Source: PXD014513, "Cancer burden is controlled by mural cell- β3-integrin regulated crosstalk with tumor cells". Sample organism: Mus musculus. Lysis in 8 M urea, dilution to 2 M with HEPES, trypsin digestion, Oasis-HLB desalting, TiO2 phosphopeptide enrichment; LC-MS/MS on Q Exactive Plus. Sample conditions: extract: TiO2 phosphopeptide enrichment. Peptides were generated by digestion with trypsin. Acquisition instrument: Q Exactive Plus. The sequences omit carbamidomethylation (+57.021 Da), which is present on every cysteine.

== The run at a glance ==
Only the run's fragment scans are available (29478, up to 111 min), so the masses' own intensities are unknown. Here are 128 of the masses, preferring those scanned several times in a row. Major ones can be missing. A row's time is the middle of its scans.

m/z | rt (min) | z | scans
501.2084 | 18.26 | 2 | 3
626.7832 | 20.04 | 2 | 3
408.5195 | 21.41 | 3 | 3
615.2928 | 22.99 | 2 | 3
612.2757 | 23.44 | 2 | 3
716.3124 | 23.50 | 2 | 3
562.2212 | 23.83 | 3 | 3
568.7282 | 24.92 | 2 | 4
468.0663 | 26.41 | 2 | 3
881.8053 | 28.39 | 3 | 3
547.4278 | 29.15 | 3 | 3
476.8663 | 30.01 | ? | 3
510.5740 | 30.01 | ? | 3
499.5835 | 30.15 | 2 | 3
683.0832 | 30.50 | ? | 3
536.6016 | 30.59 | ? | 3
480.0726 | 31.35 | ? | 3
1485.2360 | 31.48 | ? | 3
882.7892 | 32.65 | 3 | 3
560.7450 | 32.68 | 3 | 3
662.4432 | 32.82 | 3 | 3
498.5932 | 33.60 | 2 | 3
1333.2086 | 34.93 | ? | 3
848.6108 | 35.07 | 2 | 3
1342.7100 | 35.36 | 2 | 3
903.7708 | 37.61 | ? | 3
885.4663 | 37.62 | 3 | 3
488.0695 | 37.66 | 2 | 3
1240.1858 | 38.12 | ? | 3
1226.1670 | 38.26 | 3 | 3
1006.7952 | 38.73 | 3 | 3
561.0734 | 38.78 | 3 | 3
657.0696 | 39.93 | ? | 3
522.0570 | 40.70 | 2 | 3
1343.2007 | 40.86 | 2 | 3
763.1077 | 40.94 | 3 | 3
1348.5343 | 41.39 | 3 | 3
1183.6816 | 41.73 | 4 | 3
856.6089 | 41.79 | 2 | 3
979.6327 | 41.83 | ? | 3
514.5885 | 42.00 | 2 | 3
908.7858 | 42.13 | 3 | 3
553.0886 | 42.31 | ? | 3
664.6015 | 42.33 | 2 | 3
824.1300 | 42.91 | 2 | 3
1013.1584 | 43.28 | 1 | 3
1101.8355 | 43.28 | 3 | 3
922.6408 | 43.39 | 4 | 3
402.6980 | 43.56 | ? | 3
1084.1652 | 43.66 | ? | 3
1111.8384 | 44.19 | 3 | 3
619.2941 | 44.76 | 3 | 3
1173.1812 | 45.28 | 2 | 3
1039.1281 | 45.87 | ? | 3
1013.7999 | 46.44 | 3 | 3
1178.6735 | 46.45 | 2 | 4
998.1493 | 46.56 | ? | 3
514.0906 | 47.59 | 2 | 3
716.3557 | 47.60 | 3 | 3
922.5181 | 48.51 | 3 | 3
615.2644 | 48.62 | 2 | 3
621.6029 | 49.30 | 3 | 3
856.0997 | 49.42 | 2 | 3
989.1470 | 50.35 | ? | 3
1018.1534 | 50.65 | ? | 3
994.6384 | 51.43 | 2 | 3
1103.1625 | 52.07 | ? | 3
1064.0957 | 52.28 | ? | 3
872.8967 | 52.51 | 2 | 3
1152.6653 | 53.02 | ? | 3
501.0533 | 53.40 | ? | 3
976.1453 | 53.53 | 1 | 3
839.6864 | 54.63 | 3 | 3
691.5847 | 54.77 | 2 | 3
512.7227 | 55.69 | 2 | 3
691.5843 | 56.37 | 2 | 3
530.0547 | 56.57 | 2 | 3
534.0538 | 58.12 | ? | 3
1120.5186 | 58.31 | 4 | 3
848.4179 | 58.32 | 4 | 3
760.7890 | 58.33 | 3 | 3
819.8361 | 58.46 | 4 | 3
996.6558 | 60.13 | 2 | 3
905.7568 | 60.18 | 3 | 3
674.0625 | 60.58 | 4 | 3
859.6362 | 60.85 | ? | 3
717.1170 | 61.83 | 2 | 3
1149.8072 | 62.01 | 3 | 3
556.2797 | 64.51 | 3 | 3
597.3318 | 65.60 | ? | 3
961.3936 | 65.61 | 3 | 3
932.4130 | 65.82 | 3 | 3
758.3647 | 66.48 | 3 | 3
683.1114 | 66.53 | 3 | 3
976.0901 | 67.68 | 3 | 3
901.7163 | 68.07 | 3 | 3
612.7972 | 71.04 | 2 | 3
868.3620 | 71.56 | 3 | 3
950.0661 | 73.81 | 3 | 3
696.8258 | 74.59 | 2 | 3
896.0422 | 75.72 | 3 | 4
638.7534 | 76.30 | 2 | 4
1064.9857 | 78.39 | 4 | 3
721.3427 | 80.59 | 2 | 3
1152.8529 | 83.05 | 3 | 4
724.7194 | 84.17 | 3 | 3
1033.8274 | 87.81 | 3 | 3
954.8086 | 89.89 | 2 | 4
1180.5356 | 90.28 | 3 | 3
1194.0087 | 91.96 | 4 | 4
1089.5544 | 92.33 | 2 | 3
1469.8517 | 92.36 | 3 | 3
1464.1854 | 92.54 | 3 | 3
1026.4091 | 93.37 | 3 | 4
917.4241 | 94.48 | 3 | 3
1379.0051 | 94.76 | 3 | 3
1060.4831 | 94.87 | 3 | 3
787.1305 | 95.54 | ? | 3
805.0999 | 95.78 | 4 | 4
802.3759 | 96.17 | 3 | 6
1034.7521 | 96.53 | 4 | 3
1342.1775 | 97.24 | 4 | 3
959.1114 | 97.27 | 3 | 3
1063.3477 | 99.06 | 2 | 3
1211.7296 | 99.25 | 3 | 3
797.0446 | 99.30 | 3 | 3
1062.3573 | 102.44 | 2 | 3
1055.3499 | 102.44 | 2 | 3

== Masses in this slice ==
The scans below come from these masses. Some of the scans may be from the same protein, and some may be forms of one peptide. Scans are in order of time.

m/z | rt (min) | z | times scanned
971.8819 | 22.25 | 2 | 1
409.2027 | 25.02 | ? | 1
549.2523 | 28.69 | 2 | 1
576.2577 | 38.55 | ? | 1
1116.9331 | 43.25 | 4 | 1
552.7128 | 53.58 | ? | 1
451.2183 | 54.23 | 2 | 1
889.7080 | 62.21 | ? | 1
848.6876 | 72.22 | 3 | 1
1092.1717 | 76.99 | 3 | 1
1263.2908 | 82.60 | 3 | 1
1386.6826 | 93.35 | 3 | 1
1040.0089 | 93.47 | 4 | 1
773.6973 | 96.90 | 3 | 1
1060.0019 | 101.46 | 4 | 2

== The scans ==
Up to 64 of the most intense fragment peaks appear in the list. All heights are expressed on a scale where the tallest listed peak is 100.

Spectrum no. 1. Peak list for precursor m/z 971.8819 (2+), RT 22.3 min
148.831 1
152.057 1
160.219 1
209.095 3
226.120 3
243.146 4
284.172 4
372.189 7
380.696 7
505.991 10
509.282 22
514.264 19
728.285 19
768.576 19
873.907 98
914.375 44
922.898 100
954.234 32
Marked peaks:
- 922.90: p-H3PO4++
- 509.28: y4
- 514.26: b5
- 372.19: b3
- 243.15: b2
- 284.17: y2
- 226.12: b2-NH3
Peptide call: NKEAADT[+79.9663]DVENS[+79.9663]PQHK
Probability correct: 90%
Source protein: PIN2/TERF1-interacting telomerase inhibitor 1 (Pinx1, Q9CZX5)

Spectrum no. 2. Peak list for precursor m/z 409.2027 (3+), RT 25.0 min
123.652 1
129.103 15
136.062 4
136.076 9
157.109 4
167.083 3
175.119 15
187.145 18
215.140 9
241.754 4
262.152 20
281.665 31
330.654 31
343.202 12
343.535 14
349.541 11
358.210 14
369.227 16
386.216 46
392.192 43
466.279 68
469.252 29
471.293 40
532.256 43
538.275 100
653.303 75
Marked peaks:
- 386.22: y3
- 471.29: b5
- 469.25: y4-H3PO4
- 175.12: y1
- 358.21: b4
- 157.11: y1-H2O
Peptide call: KAGTITST[+79.9663]PNR
Probability correct: 80%
Next best: KAGTITS[+79.9663]TPNR [15%]
Source protein: Protein phosphatase 1H (Ppm1h, Q3UYC0)

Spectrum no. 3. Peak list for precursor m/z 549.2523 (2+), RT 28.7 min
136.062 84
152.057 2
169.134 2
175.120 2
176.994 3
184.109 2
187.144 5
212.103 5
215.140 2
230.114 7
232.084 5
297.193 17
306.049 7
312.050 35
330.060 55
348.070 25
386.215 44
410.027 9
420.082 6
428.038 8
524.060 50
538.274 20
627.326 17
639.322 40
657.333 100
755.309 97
Marked peaks:
- 657.33: y6-H3PO4
- 755.31: y6
- 386.22: y3
- 230.11: b3
- 212.10: b3-H2O
- 175.12: y1
Peptide call: AGTIT[+79.9663]STPNR
Probability correct: 55%
Next best: AGTITS[+79.9663]TPNR [20%]; AGTITST[+79.9663]PNR [15%]
Source protein: Protein phosphatase 1H (Ppm1h, Q3UYC0)

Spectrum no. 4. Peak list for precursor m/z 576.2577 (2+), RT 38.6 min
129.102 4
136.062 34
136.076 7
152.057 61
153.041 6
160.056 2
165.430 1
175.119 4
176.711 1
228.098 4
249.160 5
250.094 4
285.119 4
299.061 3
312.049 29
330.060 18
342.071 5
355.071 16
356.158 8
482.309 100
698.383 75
Marked peaks:
- 482.31: y4
- 698.38: y6
- 356.16: b5-H3PO4
- 228.10: b3-H3PO4
- 285.12: b4-H3PO4
- 175.12: y1
Peptide call: SAS[+79.9663]GASEPPLR
Probability correct: 70%
Next best: S[+79.9663]ASGASEPPLR [30%]
Source protein: UPF0488 protein C8orf33 homolog (Q3U6N9)

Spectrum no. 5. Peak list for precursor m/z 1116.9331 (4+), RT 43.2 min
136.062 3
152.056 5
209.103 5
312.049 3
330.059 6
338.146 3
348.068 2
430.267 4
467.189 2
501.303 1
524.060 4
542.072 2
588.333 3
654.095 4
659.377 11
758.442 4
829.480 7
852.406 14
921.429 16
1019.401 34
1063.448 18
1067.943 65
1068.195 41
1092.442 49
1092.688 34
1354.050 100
Marked peaks:
- 1092.44: p-H3PO4++++
- 1092.69: p-H3PO4++++ isotope
- 852.41: y16++
- 659.38: y7
- 829.48: y9
- 209.10: b2
- 430.27: y4
- 758.44: y8
- 338.15: b3
- 588.33: y6
- 467.19: b4
- 501.30: y5
Peptide call: AHEEEEEEEEENRDEEEGEAT[+79.9663]T[+79.9663]EEDDKEEAVASAPSVK
Probability correct: 90%
Source protein: Isoform 1 of Protein scribble homolog (Scrib, Q80U72-1) (or a close relative)

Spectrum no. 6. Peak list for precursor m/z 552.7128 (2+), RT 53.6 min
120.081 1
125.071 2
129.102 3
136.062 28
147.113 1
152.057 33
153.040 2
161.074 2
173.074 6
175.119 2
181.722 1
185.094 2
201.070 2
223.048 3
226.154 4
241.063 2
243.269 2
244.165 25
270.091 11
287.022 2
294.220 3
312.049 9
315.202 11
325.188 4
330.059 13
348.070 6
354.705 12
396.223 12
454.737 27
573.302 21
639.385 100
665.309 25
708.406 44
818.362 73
Marked peaks:
- 639.39: y6
- 708.41: y7-H3PO4
- 244.17: y2
- 396.22: int. PNLA
- 354.71: y7-H3PO4++
- 315.20: y3
- 226.15: y2-H2O
- 325.19: int. PNL
- 129.10: y1-H2O
- 201.07: b2-H3PO4
- 147.11: y1
Peptide call: S[+79.9663]MS[+79.9663]PNLAPK
Probability correct: 99%
Source protein: Pre-mRNA cleavage complex 2 protein Pcf11 (Pcf11, G3X9Z4)

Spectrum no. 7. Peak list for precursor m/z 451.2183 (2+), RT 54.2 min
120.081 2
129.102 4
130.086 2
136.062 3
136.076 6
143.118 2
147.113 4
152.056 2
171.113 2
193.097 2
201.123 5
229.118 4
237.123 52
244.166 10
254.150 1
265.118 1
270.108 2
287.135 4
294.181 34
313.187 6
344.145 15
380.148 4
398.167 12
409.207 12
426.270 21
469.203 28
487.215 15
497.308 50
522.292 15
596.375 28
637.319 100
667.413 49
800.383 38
Marked peaks:
- 637.32: y5
- 237.12: a2
- 800.38: y6
- 522.29: y4
- 136.08: immonium Y
- 147.11: y1
- 129.10: y1-H2O
- 380.15: b3
- 120.08: immonium F
- 130.09: y1-NH3
- 265.12: b2
Peptide call: TYDDFLK
Probability correct: 95%
Source protein: PCNA-interacting partner (Parpbp, Q6IRT3)

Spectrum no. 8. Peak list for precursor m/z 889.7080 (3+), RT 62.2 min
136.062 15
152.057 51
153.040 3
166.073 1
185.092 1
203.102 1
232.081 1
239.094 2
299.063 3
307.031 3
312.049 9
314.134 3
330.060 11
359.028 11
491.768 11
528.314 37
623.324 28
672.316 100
Marked peaks:
- 672.32: y12++
- 528.31: y5
- 623.32: y12-H3PO4++
- 491.77: y9++
- 314.13: b3-H2O
- 185.09: b2-H2O
- 203.10: b2
Peptide call: TTEAPCS[+79.9663]PGSQQPPS[+79.9663]PDELPANVK
Probability correct: 45%
Next best: TTEAPCSPGS[+79.9663]QQPPS[+79.9663]PDELPANVK [10%]; anything else [45%]
Source protein: Isoform 1 of Protein scribble homolog (Scrib, Q80U72-1), if the peptide is right

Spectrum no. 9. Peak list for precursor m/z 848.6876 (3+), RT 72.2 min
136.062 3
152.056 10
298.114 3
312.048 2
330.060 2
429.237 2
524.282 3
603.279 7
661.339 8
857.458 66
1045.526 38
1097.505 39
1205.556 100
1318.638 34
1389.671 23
Marked peaks:
- 1205.56: y10
- 857.46: y7
- 1045.53: y9
- 1318.64: y11
- 1389.67: y12
- 661.34: y5
- 603.28: y10++
- 298.11: b3-H3PO4
- 524.28: y4
- 429.24: y7++
Peptide call: NNS[+79.9663]YTCYTAAICGMPVHTTFR
Probability correct: 40%
Next best: NNSYT[+79.9663]CYTAAICGMPVHTTFR [15%]; NNSY[+79.9663]TCYTAAICGMPVHTTFR [15%]; NNSYTCY[+79.9663]TAAICGMPVHTTFR [10%]; anything else [20%]
Source protein: Sodium-dependent phosphate transporter 2 (Slc20a2, Q80UP8)

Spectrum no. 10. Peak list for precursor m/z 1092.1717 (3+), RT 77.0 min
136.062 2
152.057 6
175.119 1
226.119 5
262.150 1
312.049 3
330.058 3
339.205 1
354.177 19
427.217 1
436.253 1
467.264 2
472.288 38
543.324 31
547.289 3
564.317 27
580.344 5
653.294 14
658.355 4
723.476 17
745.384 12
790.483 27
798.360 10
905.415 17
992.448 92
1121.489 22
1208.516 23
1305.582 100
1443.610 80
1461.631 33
Marked peaks:
- 1305.58: y12
- 992.45: y9
- 472.29: y4
- 1461.63: y14-H3PO4
- 543.32: y5
- 790.48: b7
- 564.32: int. PQQPL
- 1208.52: y11
- 1121.49: y10
- 354.18: int. PQQ
- 905.42: y8
- 653.29: y12++
- 745.38: y7
- 580.34: b5
- 226.12: int. PQ
- 658.36: y6
- 467.26: int. LPQQ
- 262.15: y2
- 427.22: int. PSLE
- 339.21: int. LPQ
- 175.12: y1
- 436.25: int. QPLP
Peptide call: LLPQQPLPSLEDAGQQSS[+79.9663]PSESCSDAPLSR
Probability correct: 70%
Next best: LLPQQPLPSLEDAGQQS[+79.9663]SPSESCSDAPLSR [15%]; LLPQQPLPS[+79.9663]LEDAGQQSSPSESCSDAPLSR [5%]
Source protein: Isoform 1 of Protein scribble homolog (Scrib, Q80U72-1) (or a close relative)

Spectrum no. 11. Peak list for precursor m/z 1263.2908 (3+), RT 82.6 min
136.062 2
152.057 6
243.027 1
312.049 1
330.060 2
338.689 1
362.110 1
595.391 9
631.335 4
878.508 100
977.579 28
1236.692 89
Marked peaks:
- 878.51: y8
- 1236.69: y12
- 977.58: y9
- 595.39: y5
Peptide call: ETGGTYPPSPPPHSS[+79.9663]PTPAATVAATVSTAVPGEPLLPR
Probability correct: 20%
Next best: ETGGTYPPS[+79.9663]PPPHSSPTPAATVAATVSTAVPGEPLLPR [15%]; ETGGTYPPSPPPHSSPT[+79.9663]PAATVAATVSTAVPGEPLLPR [10%]; anything else [55%]
Source protein: Isoform 1 of Protein scribble homolog (Scrib, Q80U72-1) (or a close relative), if the peptide is right

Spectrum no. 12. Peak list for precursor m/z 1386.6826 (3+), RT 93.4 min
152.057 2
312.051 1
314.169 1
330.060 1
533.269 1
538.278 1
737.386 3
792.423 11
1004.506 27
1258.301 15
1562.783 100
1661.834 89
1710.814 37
Marked peaks:
- 1562.78: y29-H3PO4++
- 1661.83: y31-H3PO4++
- 1710.81: y31++
- 1004.51: y8
- 792.42: y6
- 737.39: b8
- 314.17: b3
Peptide call: LAEAPSPAPTPS[+79.9663]PTPLEDFGLQTSASPGRLSPDFVEELR at M+1
Probability correct: 20%
Next best: LAEAPSPAPTPSPTPLEDFGLQTSASPGRLS[+79.9663]PDFVEELR at M+1 [15%]; LAEAPSPAPTPSPTPLEDFGLQTSAS[+79.9663]PGRLSPDFVEELR at M+1 [15%]; LAEAPSPAPTPSPT[+79.9663]PLEDFGLQTSASPGRLSPDFVEELR at M+1 [5%]; anything else [45%]
Source protein: Isoform 1 of Protein scribble homolog (Scrib, Q80U72-1) (or a close relative), if the peptide is right

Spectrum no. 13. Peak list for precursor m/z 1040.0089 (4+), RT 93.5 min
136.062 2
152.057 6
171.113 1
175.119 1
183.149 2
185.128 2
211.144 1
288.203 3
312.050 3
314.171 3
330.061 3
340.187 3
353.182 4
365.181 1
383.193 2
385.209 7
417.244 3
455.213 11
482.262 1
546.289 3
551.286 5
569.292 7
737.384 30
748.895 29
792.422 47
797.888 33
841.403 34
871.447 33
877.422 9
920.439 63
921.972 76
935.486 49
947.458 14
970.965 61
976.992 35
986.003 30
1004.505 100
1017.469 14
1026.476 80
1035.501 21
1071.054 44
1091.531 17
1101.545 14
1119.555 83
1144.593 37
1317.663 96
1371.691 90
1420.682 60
Marked peaks:
- 1004.51: y8
- 1317.66: b14
- 1371.69: y25-H3PO4++
- 1026.48: y18-NH3++
- 921.97: y17-H3PO4++
- 920.44: y16++
- 970.97: y17++
- 1420.68: y25++
- 935.49: b10
- 792.42: y6
- 1071.05: y20-H3PO4++
- 1144.59: y21-H3PO4++
- 841.40: y14++
- 871.45: y16-H3PO4++
- 797.89: y13++
- 986.00: y18-H3PO4++
- 737.38: b8
- 748.90: y13-H3PO4++
- 1035.50: p-H2O++++
- 1091.53: y19++
- 947.46: y25+++
- 455.21: int. PLED
- 569.29: b6
- 385.21: b4
- 551.29: b6-H2O
- 353.18: int. APSP
- 314.17: b3
- 546.29: y4
- 417.24: y3
- 288.20: y2
- 340.19: int. PLE
- 185.13: b2
- 383.19: int. PTPS
- 183.15: int. PL-CO
- 211.14: int. PL
- 171.11: int. GL
- 482.26: b5
- 175.12: y1
Peptide call: LAEAPSPAPTPSPTPLEDFGLQTSASPGRLS[+79.9663]PDFVEELR
Probability correct: 98%
Source protein: Isoform 1 of Protein scribble homolog (Scrib, Q80U72-1) (or a close relative)

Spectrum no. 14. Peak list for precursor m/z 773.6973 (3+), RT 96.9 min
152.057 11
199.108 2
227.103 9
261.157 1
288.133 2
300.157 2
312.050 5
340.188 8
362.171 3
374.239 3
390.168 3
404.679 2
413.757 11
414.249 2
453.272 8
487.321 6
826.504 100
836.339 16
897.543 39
Marked peaks:
- 826.50: y7
- 897.54: y8
- 836.34: b7-H3PO4
- 413.76: y7++
- 227.10: int. PE
- 340.19: int. PEI
- 453.27: int. PEII
- 487.32: y4
- 390.17: int. PEY
- 374.24: y3
- 199.11: int. PE-CO
- 288.13: b2
- 261.16: y2
Peptide call: TWTFCGT[+79.9663]PEYVAPEIILNK
Probability correct: 60%
Next best: TWT[+79.9663]FCGTPEYVAPEIILNK [20%]; TWTFCGTPEY[+79.9663]VAPEIILNK [5%]; anything else [15%]
Source protein: cGMP-dependent protein kinase 1 (Prkg1, P0C605)

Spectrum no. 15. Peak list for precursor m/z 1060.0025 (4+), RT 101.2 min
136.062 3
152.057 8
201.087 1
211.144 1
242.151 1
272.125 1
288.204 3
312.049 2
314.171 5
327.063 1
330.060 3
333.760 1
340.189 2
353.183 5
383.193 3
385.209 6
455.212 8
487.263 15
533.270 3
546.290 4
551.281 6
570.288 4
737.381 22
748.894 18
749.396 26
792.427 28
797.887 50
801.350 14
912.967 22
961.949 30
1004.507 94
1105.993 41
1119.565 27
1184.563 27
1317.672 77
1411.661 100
Marked peaks:
- 1004.51: y8
- 1317.67: b14
- 797.89: y13++
- 961.95: y17-H3PO4++
- 792.43: y6
- 1119.57: b12
- 1184.56: y21-H3PO4++
- 749.40: y13-H3PO4++ isotope
- 737.38: b8
- 748.89: y13-H3PO4++
- 455.21: int. PLED
- 385.21: b4
- 551.28: b6-H2O
- 314.17: b3
- 353.18: int. APSP
- 546.29: y4
- 288.20: y2
- 383.19: int. PTPS
- 340.19: int. PLE
- 211.14: int. PL
- 201.09: int. AE
- 242.15: int. LQ
- 272.13: int. AEA
Peptide call: LAEAPSPAPTPSPTPLEDFGLQTSAS[+79.9663]PGRLS[+79.9663]PDFVEELR
Probability correct: 40%
Next best: LAEAPSPAPTPSPTPLEDFGLQTS[+79.9663]ASPGRLS[+79.9663]PDFVEELR [35%]; LAEAPSPAPTPSPTPLEDFGLQT[+79.9663]SASPGRLS[+79.9663]PDFVEELR [10%]; anything else [15%]
Source protein: Isoform 1 of Protein scribble homolog (Scrib, Q80U72-1) (or a close relative)

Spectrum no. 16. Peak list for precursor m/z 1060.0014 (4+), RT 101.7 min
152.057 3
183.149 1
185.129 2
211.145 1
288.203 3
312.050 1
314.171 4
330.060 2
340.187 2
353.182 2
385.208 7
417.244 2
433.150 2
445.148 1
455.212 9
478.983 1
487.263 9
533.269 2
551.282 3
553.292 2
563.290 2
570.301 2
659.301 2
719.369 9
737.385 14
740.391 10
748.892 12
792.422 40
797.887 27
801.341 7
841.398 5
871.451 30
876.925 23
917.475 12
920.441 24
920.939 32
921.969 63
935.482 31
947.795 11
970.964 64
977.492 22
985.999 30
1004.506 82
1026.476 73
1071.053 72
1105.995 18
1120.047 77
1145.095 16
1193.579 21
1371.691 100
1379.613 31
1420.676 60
Compared with scan 13, the neutral mass is about 79.97 Da heavier. Shared peaks include scan 13's y3, y6, y8, y13++, y14++, y16++, y17++ and y25++.
Marked peaks:
- 1371.69: y25-H3PO4++
- 1004.51: y8
- 1120.05: y20++
- 1026.48: y18-NH3++
- 1071.05: y20-H3PO4++
- 970.96: y17++
- 921.97: y17-H3PO4++
- 1420.68: y25++
- 792.42: y6
- 920.94: y16++ isotope
- 935.48: b10
- 1379.61: b14-H2O
- 986.00: y18-H3PO4++
- 871.45: y16-H3PO4++
- 797.89: y13++
- 920.44: y16++
- 876.93: y15++
- 1193.58: y21++
- 737.39: b8
- 748.89: y13-H3PO4++
- 917.48: b10-H2O
- 455.21: int. PLED
- 719.37: b8-H2O
- 385.21: b4
- 841.40: y14++
- 314.17: b3
- 288.20: y2
- 551.28: b6-H2O
- 659.30: int. PLEDFG
- 185.13: b2
- 417.24: y3
- 353.18: int. APSP
- 340.19: int. PLE
- 211.15: int. PL
- 183.15: int. PL-CO
Peptide call: LAEAPSPAPTPS[+79.9663]PTPLEDFGLQTSASPGRLS[+79.9663]PDFVEELR
Probability correct: 50%
Next best: LAEAPSPAPTPSPT[+79.9663]PLEDFGLQTSASPGRLS[+79.9663]PDFVEELR [25%]; LAEAPS[+79.9663]PAPTPSPTPLEDFGLQTSASPGRLS[+79.9663]PDFVEELR [5%]; anything else [20%]
Source protein: Isoform 1 of Protein scribble homolog (Scrib, Q80U72-1) (or a close relative)

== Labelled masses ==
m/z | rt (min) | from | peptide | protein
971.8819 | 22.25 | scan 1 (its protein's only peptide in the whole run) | NKEAADT[+79.9663]DVENS[+79.9663]PQHK | Pinx1 (rests on one peptide)
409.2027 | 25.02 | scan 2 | KAGTITST[+79.9663]PNR (site uncertain) | Ppm1h
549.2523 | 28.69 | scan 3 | AGTIT[+79.9663]STPNR (site uncertain) | Ppm1h
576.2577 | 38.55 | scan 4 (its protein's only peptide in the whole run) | SAS[+79.9663]GASEPPLR (site uncertain) | UPF0488 protein C8orf33 homolog (Q3U6N9) (rests on one peptide)
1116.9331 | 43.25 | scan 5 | AHEEEEEEEEENRDEEEGEAT[+79.9663]T[+79.9663]EEDDKEEAVASAPSVK | Scrib (or a close relative)
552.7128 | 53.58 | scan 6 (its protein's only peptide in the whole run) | S[+79.9663]MS[+79.9663]PNLAPK | Pcf11 (rests on one peptide)
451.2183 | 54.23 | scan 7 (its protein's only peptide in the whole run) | TYDDFLK | Parpbp (rests on one peptide)
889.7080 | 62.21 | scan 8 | TTEAPCS[+79.9663]PGSQQPPS[+79.9663]PDELPANVK (only a guess) | Scrib, if the peptide is right
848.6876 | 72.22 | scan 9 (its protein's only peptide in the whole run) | NNS[+79.9663]YTCYTAAICGMPVHTTFR (site uncertain) | Slc20a2 (rests on one peptide)
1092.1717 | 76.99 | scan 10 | LLPQQPLPSLEDAGQQSS[+79.9663]PSESCSDAPLSR (site uncertain) | Scrib (or a close relative)
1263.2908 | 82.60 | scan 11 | ETGGTYPPSPPPHSS[+79.9663]PTPAATVAATVSTAVPGEPLLPR (only a guess) | Scrib (or a close relative), if the peptide is right
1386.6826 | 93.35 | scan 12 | LAEAPSPAPTPS[+79.9663]PTPLEDFGLQTSASPGRLSPDFVEELR at M+1 (only a guess) | Scrib (or a close relative), if the peptide is right
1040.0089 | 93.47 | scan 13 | LAEAPSPAPTPSPTPLEDFGLQTSASPGRLS[+79.9663]PDFVEELR | Scrib (or a close relative)
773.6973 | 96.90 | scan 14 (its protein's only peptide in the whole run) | TWTFCGT[+79.9663]PEYVAPEIILNK (site uncertain) | Prkg1 (rests on one peptide)
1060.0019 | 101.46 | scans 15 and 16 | LAEAPSPAPTPS[+79.9663]PTPLEDFGLQTSASPGRLS[+79.9663]PDFVEELR (site uncertain) | Scrib (or a close relative)

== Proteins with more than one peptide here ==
- Scans 2 and 3: 2 peptides of Protein phosphatase 1H (Ppm1h, Q3UYC0). These scans cover residues 106-116 of its 513 residues.
- Scans 5, 10, 13, 15 and 16: 3 peptides of Isoform 1 of Protein scribble homolog (Scrib, Q80U72-1). These scans cover residues 415-444, 654-691 and 1518-1556 of its 1612 residues. Each could also come from a close relative. Scans 8, 11 and 12 may belong here too.